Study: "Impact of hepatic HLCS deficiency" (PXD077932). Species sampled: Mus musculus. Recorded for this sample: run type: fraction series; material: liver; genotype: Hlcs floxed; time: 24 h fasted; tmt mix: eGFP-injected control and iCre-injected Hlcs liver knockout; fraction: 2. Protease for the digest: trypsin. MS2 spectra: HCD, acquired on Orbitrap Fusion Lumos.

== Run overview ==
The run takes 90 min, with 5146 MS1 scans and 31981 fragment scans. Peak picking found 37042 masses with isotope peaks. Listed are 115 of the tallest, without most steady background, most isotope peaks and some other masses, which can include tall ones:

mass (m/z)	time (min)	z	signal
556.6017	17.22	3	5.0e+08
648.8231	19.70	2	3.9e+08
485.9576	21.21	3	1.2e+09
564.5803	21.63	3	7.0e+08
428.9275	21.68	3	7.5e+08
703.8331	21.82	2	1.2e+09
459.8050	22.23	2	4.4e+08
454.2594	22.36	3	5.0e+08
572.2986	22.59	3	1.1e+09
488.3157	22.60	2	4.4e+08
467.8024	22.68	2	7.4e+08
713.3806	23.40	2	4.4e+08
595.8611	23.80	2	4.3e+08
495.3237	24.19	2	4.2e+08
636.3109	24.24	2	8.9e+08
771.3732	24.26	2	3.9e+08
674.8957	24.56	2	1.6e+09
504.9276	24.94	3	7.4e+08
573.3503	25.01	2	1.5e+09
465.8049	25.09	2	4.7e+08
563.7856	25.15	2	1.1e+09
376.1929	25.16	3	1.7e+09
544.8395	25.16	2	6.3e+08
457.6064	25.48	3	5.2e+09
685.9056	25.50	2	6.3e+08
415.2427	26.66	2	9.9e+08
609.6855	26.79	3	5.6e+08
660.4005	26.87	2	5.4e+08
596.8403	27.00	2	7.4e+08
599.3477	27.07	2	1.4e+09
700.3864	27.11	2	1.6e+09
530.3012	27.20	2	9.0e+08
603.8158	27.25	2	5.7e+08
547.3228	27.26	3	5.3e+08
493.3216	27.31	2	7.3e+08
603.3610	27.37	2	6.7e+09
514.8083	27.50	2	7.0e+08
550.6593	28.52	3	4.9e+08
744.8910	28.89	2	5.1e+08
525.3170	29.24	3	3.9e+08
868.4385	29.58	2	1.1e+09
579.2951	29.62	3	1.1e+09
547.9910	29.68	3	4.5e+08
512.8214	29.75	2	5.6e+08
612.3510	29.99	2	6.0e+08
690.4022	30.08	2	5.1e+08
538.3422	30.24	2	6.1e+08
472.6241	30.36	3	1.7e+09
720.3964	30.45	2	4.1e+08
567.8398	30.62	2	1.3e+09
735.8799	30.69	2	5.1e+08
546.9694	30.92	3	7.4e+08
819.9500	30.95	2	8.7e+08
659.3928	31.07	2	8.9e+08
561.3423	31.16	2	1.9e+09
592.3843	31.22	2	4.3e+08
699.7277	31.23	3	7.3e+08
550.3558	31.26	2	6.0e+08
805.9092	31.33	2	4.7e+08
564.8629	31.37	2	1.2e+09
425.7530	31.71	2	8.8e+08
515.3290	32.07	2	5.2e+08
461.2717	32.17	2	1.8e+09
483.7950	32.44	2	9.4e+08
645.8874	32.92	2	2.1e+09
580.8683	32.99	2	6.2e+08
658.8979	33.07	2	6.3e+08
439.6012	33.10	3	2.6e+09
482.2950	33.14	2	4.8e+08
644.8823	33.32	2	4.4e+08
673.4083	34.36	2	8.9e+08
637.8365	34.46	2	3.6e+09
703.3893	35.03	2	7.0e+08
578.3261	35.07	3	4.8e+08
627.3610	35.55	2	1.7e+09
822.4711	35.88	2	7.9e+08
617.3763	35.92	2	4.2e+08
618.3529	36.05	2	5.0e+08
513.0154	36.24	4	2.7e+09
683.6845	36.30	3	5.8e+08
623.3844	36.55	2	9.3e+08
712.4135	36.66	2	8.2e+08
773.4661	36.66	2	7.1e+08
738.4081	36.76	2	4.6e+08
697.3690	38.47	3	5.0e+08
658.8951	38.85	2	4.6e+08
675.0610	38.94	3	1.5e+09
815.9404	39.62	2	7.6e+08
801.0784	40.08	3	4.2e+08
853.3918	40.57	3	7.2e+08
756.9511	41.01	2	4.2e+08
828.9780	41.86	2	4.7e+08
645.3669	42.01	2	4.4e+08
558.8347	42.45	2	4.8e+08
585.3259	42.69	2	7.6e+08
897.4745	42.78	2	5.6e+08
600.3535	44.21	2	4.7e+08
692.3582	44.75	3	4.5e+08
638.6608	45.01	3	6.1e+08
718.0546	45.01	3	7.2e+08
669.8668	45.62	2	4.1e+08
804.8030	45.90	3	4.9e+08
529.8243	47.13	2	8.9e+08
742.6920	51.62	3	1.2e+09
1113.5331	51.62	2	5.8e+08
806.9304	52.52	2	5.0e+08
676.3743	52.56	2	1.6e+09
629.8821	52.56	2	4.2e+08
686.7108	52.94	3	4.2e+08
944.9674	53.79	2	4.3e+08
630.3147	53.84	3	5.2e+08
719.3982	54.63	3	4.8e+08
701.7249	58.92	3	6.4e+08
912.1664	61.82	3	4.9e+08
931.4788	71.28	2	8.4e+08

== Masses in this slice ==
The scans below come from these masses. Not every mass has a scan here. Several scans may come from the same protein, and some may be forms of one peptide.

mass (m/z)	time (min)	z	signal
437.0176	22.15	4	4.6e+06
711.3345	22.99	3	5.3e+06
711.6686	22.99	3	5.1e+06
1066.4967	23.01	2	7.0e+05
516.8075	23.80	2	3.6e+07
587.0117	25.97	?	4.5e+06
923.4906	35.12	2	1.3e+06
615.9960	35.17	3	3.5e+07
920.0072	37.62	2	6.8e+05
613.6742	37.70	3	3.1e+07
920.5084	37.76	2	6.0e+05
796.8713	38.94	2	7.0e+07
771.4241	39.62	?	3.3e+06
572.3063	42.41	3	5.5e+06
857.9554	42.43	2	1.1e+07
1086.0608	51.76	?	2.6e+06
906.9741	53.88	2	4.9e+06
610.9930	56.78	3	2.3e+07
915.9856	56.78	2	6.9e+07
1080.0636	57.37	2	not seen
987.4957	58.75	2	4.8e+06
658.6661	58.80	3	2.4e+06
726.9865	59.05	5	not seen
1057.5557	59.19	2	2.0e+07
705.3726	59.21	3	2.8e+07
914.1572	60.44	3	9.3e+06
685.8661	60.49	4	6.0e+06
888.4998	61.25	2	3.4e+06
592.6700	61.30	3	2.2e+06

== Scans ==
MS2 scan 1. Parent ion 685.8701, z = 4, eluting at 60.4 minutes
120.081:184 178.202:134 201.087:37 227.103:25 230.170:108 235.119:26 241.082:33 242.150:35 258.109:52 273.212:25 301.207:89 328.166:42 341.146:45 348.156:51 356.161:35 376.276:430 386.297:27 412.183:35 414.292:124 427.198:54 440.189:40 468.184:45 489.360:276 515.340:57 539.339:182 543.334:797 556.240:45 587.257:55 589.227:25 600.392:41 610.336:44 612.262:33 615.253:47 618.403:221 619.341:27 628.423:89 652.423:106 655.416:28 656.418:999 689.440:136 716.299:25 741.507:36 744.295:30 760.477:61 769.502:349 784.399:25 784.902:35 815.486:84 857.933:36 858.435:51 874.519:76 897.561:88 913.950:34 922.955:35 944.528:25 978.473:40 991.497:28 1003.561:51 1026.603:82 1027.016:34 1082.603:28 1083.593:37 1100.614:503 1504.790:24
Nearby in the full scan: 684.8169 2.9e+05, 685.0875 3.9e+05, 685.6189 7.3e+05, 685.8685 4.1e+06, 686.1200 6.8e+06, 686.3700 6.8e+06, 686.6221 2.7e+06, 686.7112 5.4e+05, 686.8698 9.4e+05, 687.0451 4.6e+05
Hits:
1. [TMT6plex]-AIELLQEFSDQHPENAAEIK[TMT6plex] | 0.99
Marked peaks:
376.276,y1
489.360,y2
618.403,y3
689.440,y4
760.477,y5
874.519,y6
1003.561,y7
1100.614,y8
619.341,y9++
784.399,y12++
857.933,y13++
301.207,b1
414.292,b2
543.334,b3
656.418,b4
769.502,b5
897.561,b6
1026.603,b7
600.392,y3-H2O
1082.603,y8-H2O
1083.593,y8-NH3
610.336,y9-H2O++
913.950,y14-NH3++
273.212,a1
386.297,a2
515.340,a3
628.423,a4
741.507,a5
201.087,internal AE
227.103,internal PE
235.119,internal HP
242.150,internal LQ
258.109,internal QE
341.146,internal PEN
412.183,internal PENA
468.184,internal SDQH
612.262,internal PENAAE
120.081,F immonium
230.170,whole tag
784.902,y12++ 13C
858.435,y13++ 13C

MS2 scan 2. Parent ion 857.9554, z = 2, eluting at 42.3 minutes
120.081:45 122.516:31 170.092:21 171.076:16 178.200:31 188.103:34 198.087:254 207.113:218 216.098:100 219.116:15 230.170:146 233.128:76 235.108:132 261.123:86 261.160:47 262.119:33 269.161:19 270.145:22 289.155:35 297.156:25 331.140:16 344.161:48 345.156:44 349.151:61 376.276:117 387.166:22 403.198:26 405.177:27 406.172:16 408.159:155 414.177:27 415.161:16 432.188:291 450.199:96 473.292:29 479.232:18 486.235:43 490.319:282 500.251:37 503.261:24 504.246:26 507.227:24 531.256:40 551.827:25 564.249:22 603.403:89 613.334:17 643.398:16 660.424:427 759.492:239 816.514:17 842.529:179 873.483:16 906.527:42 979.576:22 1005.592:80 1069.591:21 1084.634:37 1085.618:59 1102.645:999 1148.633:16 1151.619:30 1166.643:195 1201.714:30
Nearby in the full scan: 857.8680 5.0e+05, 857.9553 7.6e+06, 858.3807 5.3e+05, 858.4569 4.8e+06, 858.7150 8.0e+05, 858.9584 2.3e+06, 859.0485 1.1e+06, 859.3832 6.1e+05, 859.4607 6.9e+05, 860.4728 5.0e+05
Hits:
1. SFNTVPYM[Oxidation]VGINK[TMT6plex] | 0.99
Marked peaks:
376.276,y1
490.319,y2
603.403,y3
660.424,y4
759.492,y5
906.527,y6
1069.591,y7
1166.643,y8
235.108,b2
349.151,b3
450.199,b4
473.292,y2-NH3
643.398,y4-NH3
842.529,y6-CH4SO
1005.592,y7-CH4SO
1102.645,y8-CH4SO
1201.714,y9-CH4SO
331.140,b3-H2O
432.188,b4-H2O
531.256,b5-H2O
207.113,a2
188.103,internal NT-CO
198.087,internal NT-H2O
216.098,internal NT
233.128,internal PY-CO
261.123,internal PY
262.119,internal FN
408.159,internal PYM[Oxidation]
507.227,internal VPYM[Oxidation]
564.249,internal PYM[Oxidation]VG
120.081,F immonium
230.170,whole tag

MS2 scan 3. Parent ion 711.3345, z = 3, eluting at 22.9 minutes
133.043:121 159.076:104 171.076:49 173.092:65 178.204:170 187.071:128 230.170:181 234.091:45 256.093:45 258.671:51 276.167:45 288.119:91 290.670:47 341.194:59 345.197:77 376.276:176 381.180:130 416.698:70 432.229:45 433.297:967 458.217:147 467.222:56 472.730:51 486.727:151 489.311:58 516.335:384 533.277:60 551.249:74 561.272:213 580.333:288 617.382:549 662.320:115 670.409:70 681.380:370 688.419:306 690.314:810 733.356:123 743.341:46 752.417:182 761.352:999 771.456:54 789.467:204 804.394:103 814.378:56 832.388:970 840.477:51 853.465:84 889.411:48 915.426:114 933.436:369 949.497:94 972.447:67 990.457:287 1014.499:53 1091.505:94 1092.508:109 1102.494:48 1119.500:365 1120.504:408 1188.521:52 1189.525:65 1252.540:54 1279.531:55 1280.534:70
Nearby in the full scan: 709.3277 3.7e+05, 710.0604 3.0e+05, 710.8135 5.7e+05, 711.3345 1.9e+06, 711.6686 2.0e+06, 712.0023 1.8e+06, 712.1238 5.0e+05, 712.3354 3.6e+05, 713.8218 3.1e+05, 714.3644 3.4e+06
Hits:
1. [TMT6plex]-DSEEAATGEC[Carbamidomethyl]TATM[Oxidation]GK[TMT6plex] | 0.99
Marked peaks:
376.276,y1
433.297,y2
580.333,y3
290.670,y3++
681.380,y4
341.194,y4++
752.417,y5
853.465,y6
345.197,b1
432.229,b2
561.272,b3
690.314,b4
761.352,b5
832.388,b6
933.436,b7
990.457,b8
1119.500,b9
1279.531,b10
516.335,y3-CH4SO
258.671,y3-CH4SO++
617.382,y4-CH4SO
688.419,y5-CH4SO
789.467,y6-CH4SO
949.497,y7-CH4SO
743.341,b5-H2O
814.378,b6-H2O
915.426,b7-H2O
972.447,b8-H2O
533.277,a3
662.320,a4
733.356,a5
804.394,a6
1091.505,a9
159.076,internal TG
173.092,internal AT
187.071,internal GE
288.119,internal TGE
133.043,C(cam) immonium
230.170,whole tag
1092.508,a9 13C
1120.504,b9 13C
1280.534,b10 13C

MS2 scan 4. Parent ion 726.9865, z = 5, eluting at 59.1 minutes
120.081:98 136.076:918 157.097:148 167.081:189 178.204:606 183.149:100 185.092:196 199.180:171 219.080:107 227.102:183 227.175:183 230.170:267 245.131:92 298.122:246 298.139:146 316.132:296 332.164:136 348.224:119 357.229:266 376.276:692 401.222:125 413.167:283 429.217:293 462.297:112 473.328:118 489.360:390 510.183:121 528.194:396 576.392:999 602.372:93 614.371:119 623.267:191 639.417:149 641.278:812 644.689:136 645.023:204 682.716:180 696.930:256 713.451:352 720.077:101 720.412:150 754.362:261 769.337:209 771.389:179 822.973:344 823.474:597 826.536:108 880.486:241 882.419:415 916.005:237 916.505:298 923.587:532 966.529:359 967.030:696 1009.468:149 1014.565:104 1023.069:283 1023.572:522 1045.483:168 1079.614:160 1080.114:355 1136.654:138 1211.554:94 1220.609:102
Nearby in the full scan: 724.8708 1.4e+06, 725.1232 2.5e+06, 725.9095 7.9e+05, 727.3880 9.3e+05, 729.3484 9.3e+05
Hits:
1. LPEADDIQYPSMLLLTADHDDRVVPLHSLK[TMT6plex] | 0.99
Marked peaks:
376.276,y1
489.360,y2
576.392,y3
713.451,y4
357.229,y4++
826.536,y5
923.587,y6
462.297,y6++
639.417,y9++
696.930,y10++
822.973,y12++
880.486,y13++
916.005,y14++
966.529,y15++
644.689,y15+++
1023.069,y16++
1079.614,y17++
720.077,y17+++
641.278,b6
754.362,b7
882.419,b8
1045.483,b9
348.224,y4-H2O++
1014.565,y16-NH3++
623.267,b6-H2O
1211.554,b11-H2O
183.149,a2
157.097,internal PS-CO
167.081,internal PS-H2O
185.092,internal PS
199.180,internal LL-CO
219.080,internal SM
227.102,internal PE
227.175,internal LL
245.131,internal ML
298.122,internal PSM-H2O
298.139,internal PEA
316.132,internal PSM
332.164,internal SML
413.167,internal PEAD
429.217,internal PSML
528.194,internal PEADD
136.076,Y immonium
230.170,whole tag
645.023,y15+++ 13C
720.412,y17+++ 13C
823.474,y12++ 13C
916.505,y14++ 13C
967.030,y15++ 13C
1023.572,y16++ 13C
1080.114,y17++ 13C

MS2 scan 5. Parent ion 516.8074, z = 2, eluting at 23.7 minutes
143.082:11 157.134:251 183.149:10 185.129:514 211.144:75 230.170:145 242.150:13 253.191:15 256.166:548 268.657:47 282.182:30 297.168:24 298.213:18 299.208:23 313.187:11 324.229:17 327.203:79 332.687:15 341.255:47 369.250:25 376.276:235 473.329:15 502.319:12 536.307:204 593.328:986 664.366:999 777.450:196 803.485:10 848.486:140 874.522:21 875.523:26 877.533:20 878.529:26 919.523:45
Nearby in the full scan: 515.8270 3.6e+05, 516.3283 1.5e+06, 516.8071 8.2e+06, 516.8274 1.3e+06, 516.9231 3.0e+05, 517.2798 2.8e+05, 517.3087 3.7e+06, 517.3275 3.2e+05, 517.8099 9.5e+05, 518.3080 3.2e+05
Hits:
1. IAALAGC[Carbamidomethyl]K[TMT6plex] | 0.99
Marked peaks:
376.276,y1
536.307,y2
593.328,y3
664.366,y4
332.687,y4++
777.450,y5
848.486,y6
919.523,y7
185.129,b2
256.166,b3
369.250,b4
157.134,a2
341.255,a4
143.082,internal AA
242.150,internal LAG
313.187,internal ALAG
327.203,internal AALA
230.170,whole tag

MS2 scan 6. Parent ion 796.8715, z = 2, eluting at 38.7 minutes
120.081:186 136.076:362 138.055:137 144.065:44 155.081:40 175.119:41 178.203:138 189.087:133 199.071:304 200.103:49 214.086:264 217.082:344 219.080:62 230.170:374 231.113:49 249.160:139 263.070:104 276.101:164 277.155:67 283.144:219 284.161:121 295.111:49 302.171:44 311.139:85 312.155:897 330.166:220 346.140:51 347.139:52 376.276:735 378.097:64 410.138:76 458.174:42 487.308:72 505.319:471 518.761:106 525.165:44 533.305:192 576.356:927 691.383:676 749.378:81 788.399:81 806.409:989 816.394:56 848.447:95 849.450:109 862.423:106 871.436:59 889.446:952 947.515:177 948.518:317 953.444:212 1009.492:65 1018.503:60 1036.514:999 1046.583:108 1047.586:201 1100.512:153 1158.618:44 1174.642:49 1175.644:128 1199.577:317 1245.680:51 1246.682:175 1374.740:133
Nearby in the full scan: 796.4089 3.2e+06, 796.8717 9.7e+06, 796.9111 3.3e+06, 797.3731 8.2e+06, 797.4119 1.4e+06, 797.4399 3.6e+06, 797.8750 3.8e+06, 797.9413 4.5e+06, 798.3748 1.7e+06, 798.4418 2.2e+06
Hits:
1. DTLYFM[Oxidation]DDAEK[TMT6plex] | 0.99
Marked peaks:
376.276,y1
505.319,y2
576.356,y3
691.383,y4
806.409,y5
953.444,y6
1100.512,y7
217.082,b2
330.166,b3
487.308,y2-H2O
788.399,y5-H2O
889.446,y6-CH4SO
1036.514,y7-CH4SO
1199.577,y8-CH4SO
199.071,b2-H2O
312.155,b3-H2O
189.087,a2
302.171,a3
249.160,internal LY-CO
263.070,internal M[Oxidation]D
277.155,internal LY
283.144,internal YF-CO
295.111,internal FM[Oxidation]
311.139,internal YF
378.097,internal M[Oxidation]DD
410.138,internal FM[Oxidation]D
458.174,internal YFM[Oxidation]
525.165,internal FM[Oxidation]DD
120.081,F immonium
136.076,Y immonium
230.170,whole tag

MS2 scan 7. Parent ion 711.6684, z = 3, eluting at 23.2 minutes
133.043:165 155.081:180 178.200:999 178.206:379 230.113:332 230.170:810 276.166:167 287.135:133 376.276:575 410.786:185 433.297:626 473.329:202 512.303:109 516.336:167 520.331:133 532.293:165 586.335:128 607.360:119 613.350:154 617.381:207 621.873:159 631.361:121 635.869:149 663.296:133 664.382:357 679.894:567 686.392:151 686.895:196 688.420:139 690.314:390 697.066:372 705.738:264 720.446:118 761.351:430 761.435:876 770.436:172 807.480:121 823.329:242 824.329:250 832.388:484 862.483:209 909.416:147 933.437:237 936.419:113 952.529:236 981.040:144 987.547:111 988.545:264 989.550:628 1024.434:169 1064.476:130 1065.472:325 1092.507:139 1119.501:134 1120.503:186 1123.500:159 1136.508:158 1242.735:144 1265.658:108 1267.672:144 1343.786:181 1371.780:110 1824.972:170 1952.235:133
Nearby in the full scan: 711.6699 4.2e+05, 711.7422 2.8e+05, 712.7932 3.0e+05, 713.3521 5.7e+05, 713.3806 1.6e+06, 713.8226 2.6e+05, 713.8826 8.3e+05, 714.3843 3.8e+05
Hits:
1. [TMT6plex]-DSEEAATGEC[Carbamidomethyl]TATM[Oxidation]GK[TMT6plex] selected as M+1 | 0.90
Marked peaks:
376.276,y1
433.297,y2
690.314,b4
761.351,b5
832.388,b6
933.437,b7
1119.501,b9
516.336,y3-CH4SO
617.381,y4-CH4SO
688.420,y5-CH4SO
133.043,C(cam) immonium
230.170,whole tag
1120.503,b9 13C

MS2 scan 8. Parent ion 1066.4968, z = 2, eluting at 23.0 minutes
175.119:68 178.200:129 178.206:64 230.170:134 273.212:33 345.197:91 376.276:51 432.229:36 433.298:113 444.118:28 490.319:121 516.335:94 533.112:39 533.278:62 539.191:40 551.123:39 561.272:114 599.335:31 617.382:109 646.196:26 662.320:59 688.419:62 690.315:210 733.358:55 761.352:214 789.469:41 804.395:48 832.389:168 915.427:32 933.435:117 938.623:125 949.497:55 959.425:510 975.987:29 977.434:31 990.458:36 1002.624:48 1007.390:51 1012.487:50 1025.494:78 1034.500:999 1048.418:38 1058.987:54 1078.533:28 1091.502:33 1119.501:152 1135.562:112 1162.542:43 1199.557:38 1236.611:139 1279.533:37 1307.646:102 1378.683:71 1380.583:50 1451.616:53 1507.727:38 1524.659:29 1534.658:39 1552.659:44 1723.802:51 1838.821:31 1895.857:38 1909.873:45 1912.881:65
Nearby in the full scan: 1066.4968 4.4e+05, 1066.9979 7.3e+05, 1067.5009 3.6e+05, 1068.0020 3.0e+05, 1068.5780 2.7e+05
Same neutral mass as scan 3, in a different charge state and at about the same time. Recurring here: that scan's b5, b6, b7, b8, b9, b10, y1 and y2.
Hits:
1. [TMT6plex]-DSEEAATGEC[Carbamidomethyl]TATM[Oxidation]GK[TMT6plex] | 0.99
Marked peaks:
376.276,y1
433.298,y2
1199.557,y9
345.197,b1
432.229,b2
561.272,b3
690.315,b4
761.352,b5
832.389,b6
933.435,b7
990.458,b8
1119.501,b9
1279.533,b10
1380.583,b11
1451.616,b12
1552.659,b13
516.335,y3-CH4SO
617.382,y4-CH4SO
688.419,y5-CH4SO
789.469,y6-CH4SO
949.497,y7-CH4SO
1135.562,y9-CH4SO
1236.611,y10-CH4SO
1307.646,y11-CH4SO
1378.683,y12-CH4SO
1507.727,y13-CH4SO
1723.802,y15-CH4SO
915.427,b7-H2O
1534.658,b13-H2O
533.278,a3
662.320,a4
733.358,a5
804.395,a6
1091.502,a9
1034.500,p-CH4SO++
230.170,whole tag

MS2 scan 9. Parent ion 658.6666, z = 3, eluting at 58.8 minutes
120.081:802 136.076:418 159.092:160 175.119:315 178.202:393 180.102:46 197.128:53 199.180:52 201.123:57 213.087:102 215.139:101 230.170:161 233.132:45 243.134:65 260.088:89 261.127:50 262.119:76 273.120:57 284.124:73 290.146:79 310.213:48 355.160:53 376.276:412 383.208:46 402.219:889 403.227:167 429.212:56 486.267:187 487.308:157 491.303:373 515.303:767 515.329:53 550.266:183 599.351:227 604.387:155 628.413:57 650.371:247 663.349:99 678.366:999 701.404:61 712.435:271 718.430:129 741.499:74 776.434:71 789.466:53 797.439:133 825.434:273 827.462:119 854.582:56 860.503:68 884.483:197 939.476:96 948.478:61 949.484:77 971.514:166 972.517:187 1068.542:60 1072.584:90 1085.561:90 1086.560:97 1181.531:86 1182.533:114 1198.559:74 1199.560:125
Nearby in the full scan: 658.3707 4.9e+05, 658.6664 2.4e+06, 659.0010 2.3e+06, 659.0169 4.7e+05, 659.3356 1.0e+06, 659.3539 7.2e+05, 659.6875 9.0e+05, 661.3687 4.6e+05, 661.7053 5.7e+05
Hits:
1. [TMT6plex]-GDIYFNSGDLLM[Oxidation]IDR | 0.99
Marked peaks:
175.119,y1
290.146,y2
403.227,y3
550.266,y4
663.349,y5
776.434,y6
948.478,y8
402.219,b2
515.303,b3
678.366,b4
825.434,b5
939.476,b6
1198.559,b9
273.120,y2-NH3
486.267,y4-CH4SO
599.351,y5-CH4SO
712.435,y6-CH4SO
827.462,y7-CH4SO
884.483,y8-CH4SO
971.514,y9-CH4SO
1085.561,y10-CH4SO
1181.531,b9-NH3
487.308,a3
650.371,a4
797.439,a5
233.132,internal LM[Oxidation]-CO
260.088,internal SGD
261.127,internal LM[Oxidation]
262.119,internal FN
120.081,F immonium
136.076,Y immonium
230.170,whole tag
972.517,y9-CH4SO 13C
1086.560,y10-CH4SO 13C
1182.533,b9-NH3 13C

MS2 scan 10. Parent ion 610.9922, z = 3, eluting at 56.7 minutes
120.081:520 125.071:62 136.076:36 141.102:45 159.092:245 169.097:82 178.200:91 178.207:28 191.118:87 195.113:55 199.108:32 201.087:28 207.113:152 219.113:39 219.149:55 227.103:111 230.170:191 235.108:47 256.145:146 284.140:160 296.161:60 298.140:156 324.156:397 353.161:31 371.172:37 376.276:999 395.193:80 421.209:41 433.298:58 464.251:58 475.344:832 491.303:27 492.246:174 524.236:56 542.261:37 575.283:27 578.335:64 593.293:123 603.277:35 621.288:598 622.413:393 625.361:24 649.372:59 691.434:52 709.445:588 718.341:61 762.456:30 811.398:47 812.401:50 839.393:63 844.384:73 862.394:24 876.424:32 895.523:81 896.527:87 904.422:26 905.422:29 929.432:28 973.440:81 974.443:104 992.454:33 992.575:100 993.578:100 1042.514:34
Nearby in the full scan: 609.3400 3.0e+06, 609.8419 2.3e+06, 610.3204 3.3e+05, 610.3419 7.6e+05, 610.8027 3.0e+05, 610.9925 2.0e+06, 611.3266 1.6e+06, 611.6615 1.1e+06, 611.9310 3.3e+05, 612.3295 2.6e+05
Hits:
1. FAPPEPAEPWSFVK[TMT6plex] | 0.99
Marked peaks:
376.276,y1
475.344,y2
622.413,y3
709.445,y4
895.523,y5
992.575,y6
219.113,b2
542.261,b5
839.393,b8
691.434,y4-H2O
191.118,a2
811.398,a8
141.102,internal AP-CO
169.097,internal AP
195.113,internal PP
199.108,internal PE-CO
201.087,internal AE
207.113,internal SF-CO
227.103,internal PE
235.108,internal SF
256.145,internal PW-CO
284.140,internal PW
298.140,internal EPA
324.156,internal PPE
353.161,internal PWS-H2O
371.172,internal PWS
395.193,internal APPE
421.209,internal PPEP
492.246,internal PPEPA
524.236,internal PEPAE
621.288,internal PPEPAE
120.081,F immonium
159.092,W immonium
230.170,whole tag
896.527,y5 13C
993.578,y6 13C

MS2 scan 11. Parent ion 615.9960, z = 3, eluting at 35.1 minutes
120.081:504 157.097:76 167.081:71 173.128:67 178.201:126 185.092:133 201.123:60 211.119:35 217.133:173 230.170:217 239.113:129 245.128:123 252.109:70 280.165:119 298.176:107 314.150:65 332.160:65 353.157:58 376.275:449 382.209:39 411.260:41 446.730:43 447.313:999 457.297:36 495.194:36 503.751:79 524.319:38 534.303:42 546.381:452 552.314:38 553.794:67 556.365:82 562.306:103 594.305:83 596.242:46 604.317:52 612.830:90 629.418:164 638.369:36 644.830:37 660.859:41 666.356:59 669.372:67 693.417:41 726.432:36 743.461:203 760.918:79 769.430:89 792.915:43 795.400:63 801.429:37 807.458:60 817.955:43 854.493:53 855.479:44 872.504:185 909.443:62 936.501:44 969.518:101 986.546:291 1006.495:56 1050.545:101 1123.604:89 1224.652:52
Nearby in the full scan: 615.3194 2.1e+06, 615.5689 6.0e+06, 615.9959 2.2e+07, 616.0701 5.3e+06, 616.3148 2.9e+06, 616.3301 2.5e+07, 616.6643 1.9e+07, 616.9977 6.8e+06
Hits:
1. FPSLLTHNENM[Oxidation]VAK[TMT6plex] | 0.99
Marked peaks:
376.275,y1
447.313,y2
546.381,y3
693.417,y4
807.458,y5
936.501,y6
1050.545,y7
594.305,y8++
644.830,y9++
801.429,y12++
245.128,b2
332.160,b3
629.418,y4-CH4SO
743.461,y5-CH4SO
872.504,y6-CH4SO
986.546,y7-CH4SO
1123.604,y8-CH4SO
562.306,y8-CH4SO++
1224.652,y9-CH4SO
612.830,y9-CH4SO++
769.430,y12-CH4SO++
792.915,y12-NH3++
314.150,b3-H2O
217.133,a2
157.097,internal PS-CO
167.081,internal PS-H2O
173.128,internal SL-CO
185.092,internal PS
201.123,internal SL
211.119,internal TH-CO
239.113,internal TH
252.109,internal HN
280.165,internal PSL-H2O
298.176,internal PSL
353.157,internal THN
411.260,internal PSLL
495.194,internal HNEN
120.081,F immonium
230.170,whole tag

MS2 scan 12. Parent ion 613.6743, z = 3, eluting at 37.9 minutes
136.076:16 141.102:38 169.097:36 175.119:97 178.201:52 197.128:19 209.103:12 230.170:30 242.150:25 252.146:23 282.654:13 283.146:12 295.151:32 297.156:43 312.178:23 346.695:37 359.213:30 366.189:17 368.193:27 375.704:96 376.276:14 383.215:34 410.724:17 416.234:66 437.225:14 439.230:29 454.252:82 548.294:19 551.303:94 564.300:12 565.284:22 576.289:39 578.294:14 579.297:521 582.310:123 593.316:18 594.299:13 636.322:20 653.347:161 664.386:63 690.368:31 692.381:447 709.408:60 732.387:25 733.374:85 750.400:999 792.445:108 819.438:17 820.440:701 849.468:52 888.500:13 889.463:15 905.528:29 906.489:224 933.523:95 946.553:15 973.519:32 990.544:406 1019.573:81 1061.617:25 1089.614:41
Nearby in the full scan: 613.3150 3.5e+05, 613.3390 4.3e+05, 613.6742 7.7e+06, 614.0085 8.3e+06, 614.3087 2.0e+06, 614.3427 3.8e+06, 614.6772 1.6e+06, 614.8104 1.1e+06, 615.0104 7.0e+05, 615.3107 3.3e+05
Hits:
1. [TMT6plex]-EGYLQIGVPAQAAHR | 0.99
Marked peaks:
175.119,y1
312.178,y2
383.215,y3
454.252,y4
582.310,y5
653.347,y6
750.400,y7
375.704,y7++
849.468,y8
906.489,y9
1019.573,y10
359.213,b1
416.234,b2
579.297,b3
692.381,b4
820.440,b5
933.523,b6
990.544,b7
1089.614,b8
295.151,y2-NH3
366.189,y3-NH3
437.225,y4-NH3
565.284,y5-NH3
283.146,y5-NH3++
636.322,y6-NH3
733.374,y7-NH3
889.463,y9-NH3
732.387,y14-NH3++
973.519,b7-NH3
551.303,a3
664.386,a4
792.445,a5
905.528,a6
1061.617,a8
141.102,internal PA-CO
169.097,internal PA
197.128,internal VP
209.103,internal AH
242.150,internal LQ
297.156,internal PAQ
368.193,internal PAQA
439.230,internal PAQAA
576.289,internal PAQAAH
136.076,Y immonium
230.170,whole tag

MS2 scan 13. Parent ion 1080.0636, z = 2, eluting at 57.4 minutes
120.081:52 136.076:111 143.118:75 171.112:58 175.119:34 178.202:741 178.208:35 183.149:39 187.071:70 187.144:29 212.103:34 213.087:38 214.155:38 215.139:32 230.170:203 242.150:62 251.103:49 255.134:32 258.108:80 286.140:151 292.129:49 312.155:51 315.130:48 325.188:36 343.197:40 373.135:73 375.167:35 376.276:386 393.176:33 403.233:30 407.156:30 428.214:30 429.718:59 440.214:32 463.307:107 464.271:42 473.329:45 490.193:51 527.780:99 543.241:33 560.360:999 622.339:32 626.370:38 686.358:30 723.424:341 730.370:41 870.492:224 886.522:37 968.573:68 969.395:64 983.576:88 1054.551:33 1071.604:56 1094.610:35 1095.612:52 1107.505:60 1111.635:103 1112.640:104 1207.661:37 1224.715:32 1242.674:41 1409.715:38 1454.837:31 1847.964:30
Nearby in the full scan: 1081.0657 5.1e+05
Hits:
1. GIDAADYQTIQIFYPSK[TMT6plex] | 0.99
Marked peaks:
376.276,y1
463.307,y2
560.360,y3
723.424,y4
870.492,y5
983.576,y6
1111.635,y7
1224.715,y8
171.112,b2
286.140,b3
428.214,b5
543.241,b6
1094.610,y7-NH3
143.118,a2
187.071,internal DA
187.144,internal TI-CO
214.155,internal IQ-CO
215.139,internal TI
242.150,internal IQ
258.108,internal DAA
292.129,internal YQ
325.188,internal QTI-H2O
343.197,internal QTI
373.135,internal DAAD
375.167,internal YQT-H2O
393.176,internal YQT
407.156,internal DYQ
120.081,F immonium
136.076,Y immonium
230.170,whole tag
1112.640,y7 13C

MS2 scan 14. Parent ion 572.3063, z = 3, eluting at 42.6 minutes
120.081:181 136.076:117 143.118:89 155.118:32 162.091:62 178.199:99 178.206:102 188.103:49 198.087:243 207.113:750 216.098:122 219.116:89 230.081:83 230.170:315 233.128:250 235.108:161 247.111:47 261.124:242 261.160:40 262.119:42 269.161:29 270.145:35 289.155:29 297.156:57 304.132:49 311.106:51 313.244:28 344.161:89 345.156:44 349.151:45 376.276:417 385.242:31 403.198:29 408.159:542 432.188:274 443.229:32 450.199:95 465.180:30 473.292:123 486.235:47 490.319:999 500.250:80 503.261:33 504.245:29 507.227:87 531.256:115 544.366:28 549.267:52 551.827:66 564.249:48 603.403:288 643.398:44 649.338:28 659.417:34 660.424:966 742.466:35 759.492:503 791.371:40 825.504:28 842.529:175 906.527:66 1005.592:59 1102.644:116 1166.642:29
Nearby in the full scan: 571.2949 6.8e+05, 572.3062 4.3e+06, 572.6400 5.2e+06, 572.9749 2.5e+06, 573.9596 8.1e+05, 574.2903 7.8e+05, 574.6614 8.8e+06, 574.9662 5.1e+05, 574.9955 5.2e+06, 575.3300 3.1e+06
Same neutral mass as scan 2, at another charge and at about the same time. Recurring here: that scan's b4, y1, y2, y3, y4, y5, y6 and y8.
Hits:
1. SFNTVPYM[Oxidation]VGINK[TMT6plex] | 0.99
Marked peaks:
376.276,y1
490.319,y2
603.403,y3
660.424,y4
759.492,y5
906.527,y6
1166.642,y8
235.108,b2
349.151,b3
450.199,b4
549.267,b5
473.292,y2-NH3
643.398,y4-NH3
742.466,y5-NH3
842.529,y6-CH4SO
1005.592,y7-CH4SO
1102.644,y8-CH4SO
432.188,b4-H2O
531.256,b5-H2O
791.371,b7-H2O
207.113,a2
188.103,internal NT-CO
198.087,internal NT-H2O
216.098,internal NT
219.116,internal M[Oxidation]V-CO
233.128,internal PY-CO
247.111,internal M[Oxidation]V
261.124,internal PY
262.119,internal FN
304.132,internal M[Oxidation]VG
311.106,internal YM[Oxidation]
408.159,internal PYM[Oxidation]
507.227,internal VPYM[Oxidation]
564.249,internal PYM[Oxidation]VG
120.081,F immonium
136.076,Y immonium
230.170,whole tag

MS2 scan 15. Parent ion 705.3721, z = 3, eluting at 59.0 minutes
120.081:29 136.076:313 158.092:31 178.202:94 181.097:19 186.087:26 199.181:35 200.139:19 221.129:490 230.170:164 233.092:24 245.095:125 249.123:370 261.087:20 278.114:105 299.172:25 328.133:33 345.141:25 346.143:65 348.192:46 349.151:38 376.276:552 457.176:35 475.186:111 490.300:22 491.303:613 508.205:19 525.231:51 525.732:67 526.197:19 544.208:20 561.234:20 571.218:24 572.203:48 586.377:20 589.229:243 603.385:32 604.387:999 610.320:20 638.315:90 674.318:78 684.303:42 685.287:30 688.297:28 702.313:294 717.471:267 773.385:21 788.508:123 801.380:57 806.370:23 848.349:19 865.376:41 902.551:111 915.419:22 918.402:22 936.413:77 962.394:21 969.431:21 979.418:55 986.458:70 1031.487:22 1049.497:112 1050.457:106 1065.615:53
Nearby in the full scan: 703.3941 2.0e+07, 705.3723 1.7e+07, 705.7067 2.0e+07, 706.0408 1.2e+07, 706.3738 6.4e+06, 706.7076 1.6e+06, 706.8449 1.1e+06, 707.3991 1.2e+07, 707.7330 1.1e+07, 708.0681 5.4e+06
Hits:
1. TFVPM[Oxidation]TENIYNAIIDK[TMT6plex] | 0.95
Marked peaks:
376.276,y1
491.303,y2
604.387,y3
717.471,y4
788.508,y5
902.551,y6
1065.615,y7
249.123,b2
348.192,b3
936.413,b8
1049.497,b9
586.377,y3-H2O
918.402,b8-H2O
1031.487,b9-H2O
221.129,a2
158.092,internal NA-CO
186.087,internal NA
245.095,internal PM[Oxidation]
278.114,internal YN
299.172,internal NAI
328.133,internal PM[Oxidation]T-H2O
345.141,internal TEN
346.143,internal PM[Oxidation]T
349.151,internal YNA
475.186,internal PM[Oxidation]TE
589.229,internal PM[Oxidation]TEN
702.313,internal PM[Oxidation]TENI
120.081,F immonium
136.076,Y immonium
230.170,whole tag

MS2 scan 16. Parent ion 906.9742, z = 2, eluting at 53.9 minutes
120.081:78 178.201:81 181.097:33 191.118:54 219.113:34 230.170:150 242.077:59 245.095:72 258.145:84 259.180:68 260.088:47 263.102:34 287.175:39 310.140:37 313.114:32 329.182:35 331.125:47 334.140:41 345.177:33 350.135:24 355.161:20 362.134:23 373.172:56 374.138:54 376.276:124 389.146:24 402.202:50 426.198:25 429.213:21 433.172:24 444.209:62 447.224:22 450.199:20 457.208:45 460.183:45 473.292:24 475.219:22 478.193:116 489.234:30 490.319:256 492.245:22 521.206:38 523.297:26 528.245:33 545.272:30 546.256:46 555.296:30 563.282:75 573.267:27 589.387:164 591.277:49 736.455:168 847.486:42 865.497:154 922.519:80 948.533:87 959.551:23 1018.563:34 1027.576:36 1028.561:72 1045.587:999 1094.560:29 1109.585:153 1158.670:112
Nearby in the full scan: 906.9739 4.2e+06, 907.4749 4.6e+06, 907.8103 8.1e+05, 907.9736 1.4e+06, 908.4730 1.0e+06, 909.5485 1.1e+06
Hits:
1. AFDSGIIPM[Oxidation]EFVNK[TMT6plex] | 0.95
Marked peaks:
376.276,y1
490.319,y2
589.387,y3
736.455,y4
865.497,y5
1109.585,y7
555.296,y7++
219.113,b2
334.140,b3
478.193,b5
591.277,b6
473.292,y2-NH3
847.486,y5-H2O
948.533,y6-CH4SO
1045.587,y7-CH4SO
523.297,y7-CH4SO++
1158.670,y8-CH4SO
460.183,b5-H2O
573.267,b6-H2O
191.118,a2
450.199,a5
563.282,a6
242.077,internal DSG-H2O
258.145,internal SGI
260.088,internal DSG
350.135,internal FDS
373.172,internal DSGI
374.138,internal PM[Oxidation]E
521.206,internal PM[Oxidation]EF
120.081,F immonium
230.170,whole tag

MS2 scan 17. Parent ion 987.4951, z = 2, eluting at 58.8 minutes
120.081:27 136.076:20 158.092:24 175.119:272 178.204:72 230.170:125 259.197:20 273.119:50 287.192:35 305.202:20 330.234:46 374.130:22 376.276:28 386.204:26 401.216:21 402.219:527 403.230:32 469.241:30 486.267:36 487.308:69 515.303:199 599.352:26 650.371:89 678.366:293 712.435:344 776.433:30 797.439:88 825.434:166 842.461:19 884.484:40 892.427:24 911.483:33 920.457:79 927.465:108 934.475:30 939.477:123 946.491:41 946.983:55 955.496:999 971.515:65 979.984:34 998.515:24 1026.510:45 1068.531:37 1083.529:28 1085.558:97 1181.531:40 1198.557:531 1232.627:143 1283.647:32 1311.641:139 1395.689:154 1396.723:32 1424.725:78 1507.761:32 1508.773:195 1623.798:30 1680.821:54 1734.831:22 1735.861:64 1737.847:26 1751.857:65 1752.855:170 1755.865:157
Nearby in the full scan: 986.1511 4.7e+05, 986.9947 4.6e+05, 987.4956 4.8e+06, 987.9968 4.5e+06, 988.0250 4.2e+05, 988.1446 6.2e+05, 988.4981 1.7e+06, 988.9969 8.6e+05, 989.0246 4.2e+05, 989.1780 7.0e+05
Same neutral mass as scan 9, at another charge and at about the same time. Shared peaks include scan 9's b3, b4, b5, b6, b9, y1, y3 and y6.
Hits:
1. [TMT6plex]-GDIYFNSGDLLM[Oxidation]IDR | 0.99
Marked peaks:
175.119,y1
403.230,y3
776.433,y6
287.192,b1
402.219,b2
515.303,b3
678.366,b4
825.434,b5
939.477,b6
1026.510,b7
1083.529,b8
1198.557,b9
1311.641,b10
1424.725,b11
158.092,y1-NH3
273.119,y2-NH3
386.204,y3-NH3
486.267,y4-CH4SO
599.352,y5-CH4SO
712.435,y6-CH4SO
884.484,y8-CH4SO
971.515,y9-CH4SO
1085.558,y10-CH4SO
1232.627,y11-CH4SO
1395.689,y12-CH4SO
1508.773,y13-CH4SO
1623.798,y14-CH4SO
1181.531,b9-NH3
1507.761,b12-CH4SO
259.197,a1
487.308,a3
650.371,a4
797.439,a5
911.483,a6
998.515,a7
1283.647,a10
1396.723,a11
955.496,p-CH4SO++
374.130,internal NSGD
120.081,F immonium
136.076,Y immonium
230.170,whole tag

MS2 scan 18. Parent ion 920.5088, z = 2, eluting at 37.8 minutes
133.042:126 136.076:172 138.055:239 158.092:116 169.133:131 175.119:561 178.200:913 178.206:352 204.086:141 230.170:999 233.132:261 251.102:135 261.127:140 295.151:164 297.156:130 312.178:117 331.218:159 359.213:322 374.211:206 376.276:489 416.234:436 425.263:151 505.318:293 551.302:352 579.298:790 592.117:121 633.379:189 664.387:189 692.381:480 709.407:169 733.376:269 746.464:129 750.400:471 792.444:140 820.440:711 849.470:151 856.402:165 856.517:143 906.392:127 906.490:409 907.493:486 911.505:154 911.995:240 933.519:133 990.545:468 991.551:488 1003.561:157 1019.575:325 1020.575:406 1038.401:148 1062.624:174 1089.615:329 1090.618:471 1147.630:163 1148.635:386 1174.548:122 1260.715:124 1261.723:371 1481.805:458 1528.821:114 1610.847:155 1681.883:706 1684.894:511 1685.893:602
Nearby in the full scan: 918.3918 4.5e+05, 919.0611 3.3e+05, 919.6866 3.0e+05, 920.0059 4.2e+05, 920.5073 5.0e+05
Hits:
1. [TMT6plex]-EGYLQIGVPAQAAHR selected as M+1 | 0.99
Marked peaks:
175.119,y1
312.178,y2
750.400,y7
849.470,y8
906.490,y9
1019.575,y10
1147.630,y11
1260.715,y12
359.213,b1
416.234,b2
579.298,b3
692.381,b4
820.440,b5
933.519,b6
990.545,b7
1089.615,b8
158.092,y1-NH3
295.151,y2-NH3
733.376,y7-NH3
331.218,a1
551.302,a3
664.387,a4
792.444,a5
297.156,internal PAQ
136.076,Y immonium
230.170,whole tag
907.493,y9 13C
991.551,b7 13C
1020.575,y10 13C
1090.618,b8 13C
1148.635,y11 13C
1261.723,y12 13C

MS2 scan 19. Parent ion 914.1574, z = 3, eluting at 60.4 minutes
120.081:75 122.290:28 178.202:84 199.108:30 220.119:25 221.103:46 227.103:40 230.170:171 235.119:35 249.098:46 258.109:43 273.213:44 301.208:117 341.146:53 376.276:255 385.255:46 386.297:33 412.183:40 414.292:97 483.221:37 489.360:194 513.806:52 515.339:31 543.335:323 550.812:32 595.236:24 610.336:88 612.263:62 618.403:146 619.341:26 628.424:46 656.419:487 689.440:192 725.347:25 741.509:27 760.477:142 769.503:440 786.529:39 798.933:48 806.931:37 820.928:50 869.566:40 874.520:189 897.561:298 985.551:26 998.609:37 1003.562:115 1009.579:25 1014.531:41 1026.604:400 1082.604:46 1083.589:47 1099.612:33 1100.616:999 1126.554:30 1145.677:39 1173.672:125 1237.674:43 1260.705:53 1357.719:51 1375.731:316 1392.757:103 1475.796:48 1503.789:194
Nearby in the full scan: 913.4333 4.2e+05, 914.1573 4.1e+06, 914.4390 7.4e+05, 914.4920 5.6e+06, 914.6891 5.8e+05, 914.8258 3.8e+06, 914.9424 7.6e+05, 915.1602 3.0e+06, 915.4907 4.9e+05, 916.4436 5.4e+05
The same neutral mass as scan 1, at another charge and at about the same time. Recurring here: that scan's y2, y3, y4, y5, y6, y7, y8 and y9++.
Hits:
1. [TMT6plex]-AIELLQEFSDQHPENAAEIK[TMT6plex] | 0.99
Marked peaks:
376.276,y1
489.360,y2
618.403,y3
689.440,y4
760.477,y5
874.520,y6
1003.562,y7
1100.616,y8
550.812,y8++
1237.674,y9
619.341,y9++
301.208,b1
414.292,b2
543.335,b3
656.419,b4
769.503,b5
897.561,b6
1026.604,b7
1173.672,b8
1260.705,b9
1375.731,b10
1503.789,b11
820.928,b12++
1126.554,b18++
985.551,y7-H2O
1082.604,y8-H2O
1083.589,y8-NH3
610.336,y9-H2O++
1009.579,b7-NH3
1357.719,b10-H2O
273.213,a1
386.297,a2
515.339,a3
628.424,a4
741.509,a5
869.566,a6
998.609,a7
1145.677,a8
1475.796,a11
199.108,internal PE-CO
227.103,internal PE
235.119,internal HP
258.109,internal QE
341.146,internal PEN
412.183,internal PENA
483.221,internal PENAA
612.263,internal PENAAE
120.081,F immonium
230.170,whole tag

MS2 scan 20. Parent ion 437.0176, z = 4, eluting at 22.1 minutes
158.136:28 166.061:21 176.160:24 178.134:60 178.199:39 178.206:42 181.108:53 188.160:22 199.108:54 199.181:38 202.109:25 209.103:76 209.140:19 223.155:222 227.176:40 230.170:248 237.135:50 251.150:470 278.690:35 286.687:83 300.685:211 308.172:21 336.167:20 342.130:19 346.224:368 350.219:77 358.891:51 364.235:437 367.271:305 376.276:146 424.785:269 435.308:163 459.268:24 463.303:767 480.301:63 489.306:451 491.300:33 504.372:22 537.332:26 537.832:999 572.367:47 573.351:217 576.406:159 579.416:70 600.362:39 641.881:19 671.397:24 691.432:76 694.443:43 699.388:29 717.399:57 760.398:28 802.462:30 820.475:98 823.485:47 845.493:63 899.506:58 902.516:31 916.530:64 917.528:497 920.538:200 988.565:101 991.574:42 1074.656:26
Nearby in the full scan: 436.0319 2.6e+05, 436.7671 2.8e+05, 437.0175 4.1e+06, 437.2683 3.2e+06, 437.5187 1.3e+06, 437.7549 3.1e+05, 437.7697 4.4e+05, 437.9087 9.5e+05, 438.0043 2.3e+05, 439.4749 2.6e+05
Hits:
1. HLLVHAPEDK[TMT6plex]K[TMT6plex] | 0.99
Marked peaks:
376.276,y1
367.271,y2++
424.785,y3++
489.306,y4++
1074.656,y5
537.832,y5++
358.891,y5+++
573.351,y6++
641.881,y7++
251.150,b2
364.235,b3
463.303,b4
600.362,b5
300.685,b5++
671.397,b6
480.301,y4-H2O++
346.224,b3-H2O
223.155,a2
435.308,a4
572.367,a5
181.108,internal HA-CO
199.181,internal LL-CO
209.103,internal HA
209.140,internal VH-CO
227.176,internal LL
237.135,internal VH
308.172,internal VHA
342.130,internal PED
350.219,internal LVH
699.388,internal PEDK[TMT6plex]
230.170,whole tag

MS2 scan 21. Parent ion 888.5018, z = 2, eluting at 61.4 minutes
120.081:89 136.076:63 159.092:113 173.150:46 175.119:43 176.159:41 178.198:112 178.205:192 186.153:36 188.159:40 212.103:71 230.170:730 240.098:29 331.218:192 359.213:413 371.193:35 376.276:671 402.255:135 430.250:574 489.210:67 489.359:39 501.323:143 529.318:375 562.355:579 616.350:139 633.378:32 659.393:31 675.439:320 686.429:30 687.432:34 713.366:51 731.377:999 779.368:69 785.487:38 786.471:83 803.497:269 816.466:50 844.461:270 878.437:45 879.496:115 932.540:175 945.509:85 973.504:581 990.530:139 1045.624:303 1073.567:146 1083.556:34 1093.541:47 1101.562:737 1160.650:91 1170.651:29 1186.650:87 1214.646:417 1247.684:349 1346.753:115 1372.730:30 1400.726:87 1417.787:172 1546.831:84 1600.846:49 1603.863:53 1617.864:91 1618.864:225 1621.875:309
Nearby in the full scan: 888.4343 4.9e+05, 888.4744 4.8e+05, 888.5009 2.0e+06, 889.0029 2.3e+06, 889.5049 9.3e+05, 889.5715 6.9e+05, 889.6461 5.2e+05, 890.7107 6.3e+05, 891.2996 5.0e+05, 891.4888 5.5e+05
Hits:
1. [TMT6plex]-EAVSDLEQLWK[TMT6plex] | 0.99
Marked peaks:
376.276,y1
562.355,y2
675.439,y3
803.497,y4
932.540,y5
1045.624,y6
1160.650,y7
1247.684,y8
1346.753,y9
1417.787,y10
359.213,b1
430.250,b2
529.318,b3
616.350,b4
731.377,b5
844.461,b6
973.504,b7
1101.562,b8
1214.646,b9
1400.726,b10
785.487,y4-H2O
786.471,y4-NH3
713.366,b5-H2O
1083.556,b8-H2O
331.218,a1
402.255,a2
501.323,a3
816.466,a6
945.509,a7
1073.567,a8
1186.650,a9
1372.730,a10
879.496,p-H2O++
371.193,internal LEQ
159.092,W immonium
230.170,whole tag

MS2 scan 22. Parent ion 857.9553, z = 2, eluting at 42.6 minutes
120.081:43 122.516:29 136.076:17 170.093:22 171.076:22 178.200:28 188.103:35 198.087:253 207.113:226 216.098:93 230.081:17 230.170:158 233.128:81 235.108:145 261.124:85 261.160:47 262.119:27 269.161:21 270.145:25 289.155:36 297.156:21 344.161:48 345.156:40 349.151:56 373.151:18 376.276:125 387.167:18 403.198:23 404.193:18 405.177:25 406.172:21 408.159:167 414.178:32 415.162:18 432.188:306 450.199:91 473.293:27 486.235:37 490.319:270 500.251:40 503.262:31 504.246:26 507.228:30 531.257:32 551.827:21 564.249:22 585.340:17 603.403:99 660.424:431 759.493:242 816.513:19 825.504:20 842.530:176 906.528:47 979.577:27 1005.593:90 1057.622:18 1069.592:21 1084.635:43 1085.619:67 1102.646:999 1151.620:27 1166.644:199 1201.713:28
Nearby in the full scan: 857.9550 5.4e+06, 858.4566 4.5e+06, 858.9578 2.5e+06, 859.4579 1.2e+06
The same precursor as scan 2 and at about the same time. Shared peaks include that scan's y1, y2, y3, y4, y5, y6, y7 and y8.
Hits:
1. SFNTVPYM[Oxidation]VGINK[TMT6plex] | 0.99
Marked peaks:
376.276,y1
490.319,y2
603.403,y3
660.424,y4
759.493,y5
906.528,y6
1069.592,y7
1166.644,y8
235.108,b2
349.151,b3
450.199,b4
473.293,y2-NH3
842.530,y6-CH4SO
1005.593,y7-CH4SO
1102.646,y8-CH4SO
1201.713,y9-CH4SO
432.188,b4-H2O
531.257,b5-H2O
207.113,a2
188.103,internal NT-CO
198.087,internal NT-H2O
216.098,internal NT
233.128,internal PY-CO
261.124,internal PY
262.119,internal FN
408.159,internal PYM[Oxidation]
507.228,internal VPYM[Oxidation]
564.249,internal PYM[Oxidation]VG
120.081,F immonium
136.076,Y immonium
230.170,whole tag

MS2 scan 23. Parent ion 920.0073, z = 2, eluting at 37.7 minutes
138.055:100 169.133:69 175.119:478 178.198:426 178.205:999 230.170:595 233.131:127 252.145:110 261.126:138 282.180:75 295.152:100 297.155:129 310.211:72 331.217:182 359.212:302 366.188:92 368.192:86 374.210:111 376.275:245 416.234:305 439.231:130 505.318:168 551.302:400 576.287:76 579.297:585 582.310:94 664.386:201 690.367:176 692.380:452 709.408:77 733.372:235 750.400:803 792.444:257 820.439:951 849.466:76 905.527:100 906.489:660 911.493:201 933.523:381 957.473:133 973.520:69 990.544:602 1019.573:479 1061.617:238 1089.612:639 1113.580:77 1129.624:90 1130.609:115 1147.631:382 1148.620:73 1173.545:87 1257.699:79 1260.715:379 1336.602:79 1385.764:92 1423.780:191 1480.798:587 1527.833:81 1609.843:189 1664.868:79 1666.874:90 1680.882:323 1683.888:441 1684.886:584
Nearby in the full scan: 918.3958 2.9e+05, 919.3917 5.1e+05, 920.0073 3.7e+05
Same neutral mass as scan 12, in a different charge state and at about the same time. Recurring here: scan 12's b7, b8, y1, y5, y7, y8, y9 and y10.
Hits:
1. [TMT6plex]-EGYLQIGVPAQAAHR | 0.99
Marked peaks:
175.119,y1
582.310,y5
750.400,y7
849.466,y8
906.489,y9
1019.573,y10
1147.631,y11
1260.715,y12
1423.780,y13
1480.798,y14
359.212,b1
416.234,b2
579.297,b3
692.380,b4
820.439,b5
933.523,b6
990.544,b7
1089.612,b8
1257.699,b10
1385.764,b11
1527.833,b13
295.152,y2-NH3
366.188,y3-NH3
733.372,y7-NH3
1130.609,y11-NH3
973.520,b7-NH3
331.217,a1
551.302,a3
664.386,a4
792.444,a5
905.527,a6
1061.617,a8
911.493,p-NH3++
297.155,internal PAQ
368.192,internal PAQA
439.231,internal PAQAA
576.287,internal PAQAAH
230.170,whole tag

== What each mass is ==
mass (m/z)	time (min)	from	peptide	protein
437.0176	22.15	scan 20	HLLVHAPEDK[TMT6plex]K[TMT6plex]	Acly
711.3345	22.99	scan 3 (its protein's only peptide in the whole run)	[TMT6plex]-DSEEAATGEC[Carbamidomethyl]TATM[Oxidation]GK[TMT6plex]	Kng2 (rests on one peptide)
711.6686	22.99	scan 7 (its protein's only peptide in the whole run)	[TMT6plex]-DSEEAATGEC[Carbamidomethyl]TATM[Oxidation]GK[TMT6plex] selected as M+1	Kng2 (rests on one peptide)
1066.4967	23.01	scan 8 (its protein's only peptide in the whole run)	[TMT6plex]-DSEEAATGEC[Carbamidomethyl]TATM[Oxidation]GK[TMT6plex]	Kng2 (rests on one peptide)
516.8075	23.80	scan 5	IAALAGC[Carbamidomethyl]K[TMT6plex]	Ces1
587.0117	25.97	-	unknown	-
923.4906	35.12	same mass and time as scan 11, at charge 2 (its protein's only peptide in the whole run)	FPSLLTHNENM[Oxidation]VAK[TMT6plex]	Rpl10a (rests on one peptide)
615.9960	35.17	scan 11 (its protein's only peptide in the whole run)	FPSLLTHNENM[Oxidation]VAK[TMT6plex]	Rpl10a (rests on one peptide)
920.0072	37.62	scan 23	[TMT6plex]-EGYLQIGVPAQAAHR	Ces1
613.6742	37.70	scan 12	[TMT6plex]-EGYLQIGVPAQAAHR	Ces1
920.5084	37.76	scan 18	[TMT6plex]-EGYLQIGVPAQAAHR selected as M+1	Ces1
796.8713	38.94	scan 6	DTLYFM[Oxidation]DDAEK[TMT6plex]	Slc27a2
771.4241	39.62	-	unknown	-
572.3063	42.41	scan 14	SFNTVPYM[Oxidation]VGINK[TMT6plex]	Ces1
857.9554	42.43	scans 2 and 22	SFNTVPYM[Oxidation]VGINK[TMT6plex]	Ces1
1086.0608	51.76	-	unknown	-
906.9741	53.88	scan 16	AFDSGIIPM[Oxidation]EFVNK[TMT6plex]	Acly
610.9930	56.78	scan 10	FAPPEPAEPWSFVK[TMT6plex]	Ces1
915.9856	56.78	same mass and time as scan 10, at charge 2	FAPPEPAEPWSFVK[TMT6plex]	Ces1
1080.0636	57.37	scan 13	GIDAADYQTIQIFYPSK[TMT6plex]	Prep
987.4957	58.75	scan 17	[TMT6plex]-GDIYFNSGDLLM[Oxidation]IDR	Slc27a2
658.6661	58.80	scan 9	[TMT6plex]-GDIYFNSGDLLM[Oxidation]IDR	Slc27a2
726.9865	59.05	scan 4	LPEADDIQYPSMLLLTADHDDRVVPLHSLK[TMT6plex]	Prep
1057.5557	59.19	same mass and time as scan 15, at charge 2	TFVPM[Oxidation]TENIYNAIIDK[TMT6plex]	Slc27a2
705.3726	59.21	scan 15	TFVPM[Oxidation]TENIYNAIIDK[TMT6plex]	Slc27a2
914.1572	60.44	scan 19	[TMT6plex]-AIELLQEFSDQHPENAAEIK[TMT6plex]	Srp72
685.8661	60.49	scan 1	[TMT6plex]-AIELLQEFSDQHPENAAEIK[TMT6plex]	Srp72
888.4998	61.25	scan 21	[TMT6plex]-EAVSDLEQLWK[TMT6plex]	Srp72
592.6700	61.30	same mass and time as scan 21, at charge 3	[TMT6plex]-EAVSDLEQLWK[TMT6plex]	Srp72

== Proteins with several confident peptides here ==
- Scans 1, 19 and 21: 2 peptides of Signal recognition particle subunit SRP72 (Srp72, F8VQC1). These scans cover residues 357-376 and 465-475 of its 671 residues.
- Scans 2, 5, 10, 12, 14, 18, 22 and 23: 4 peptides of Liver carboxylesterase 1 (Ces1, Q8VCC2). These scans cover residues 65-78, 267-274, 339-351 and 522-536 of its 565 residues.
- Scans 4 and 13: 2 peptides of Prolyl endopeptidase (Prep, Q9QUR6). These scans cover residues 429-445 and 622-651 of its 710 residues.
- Scans 6, 9, 15 and 17: 3 peptides of Long-chain fatty acid transport protein 2 (Slc27a2, O35488). These scans cover residues 457-471 and 590-616 of its 620 residues.
- Scans 16 and 20: 2 peptides of ATP-citrate synthase (Acly, Q91V92). These scans cover residues 168-178 and 939-952 of its 1091 residues.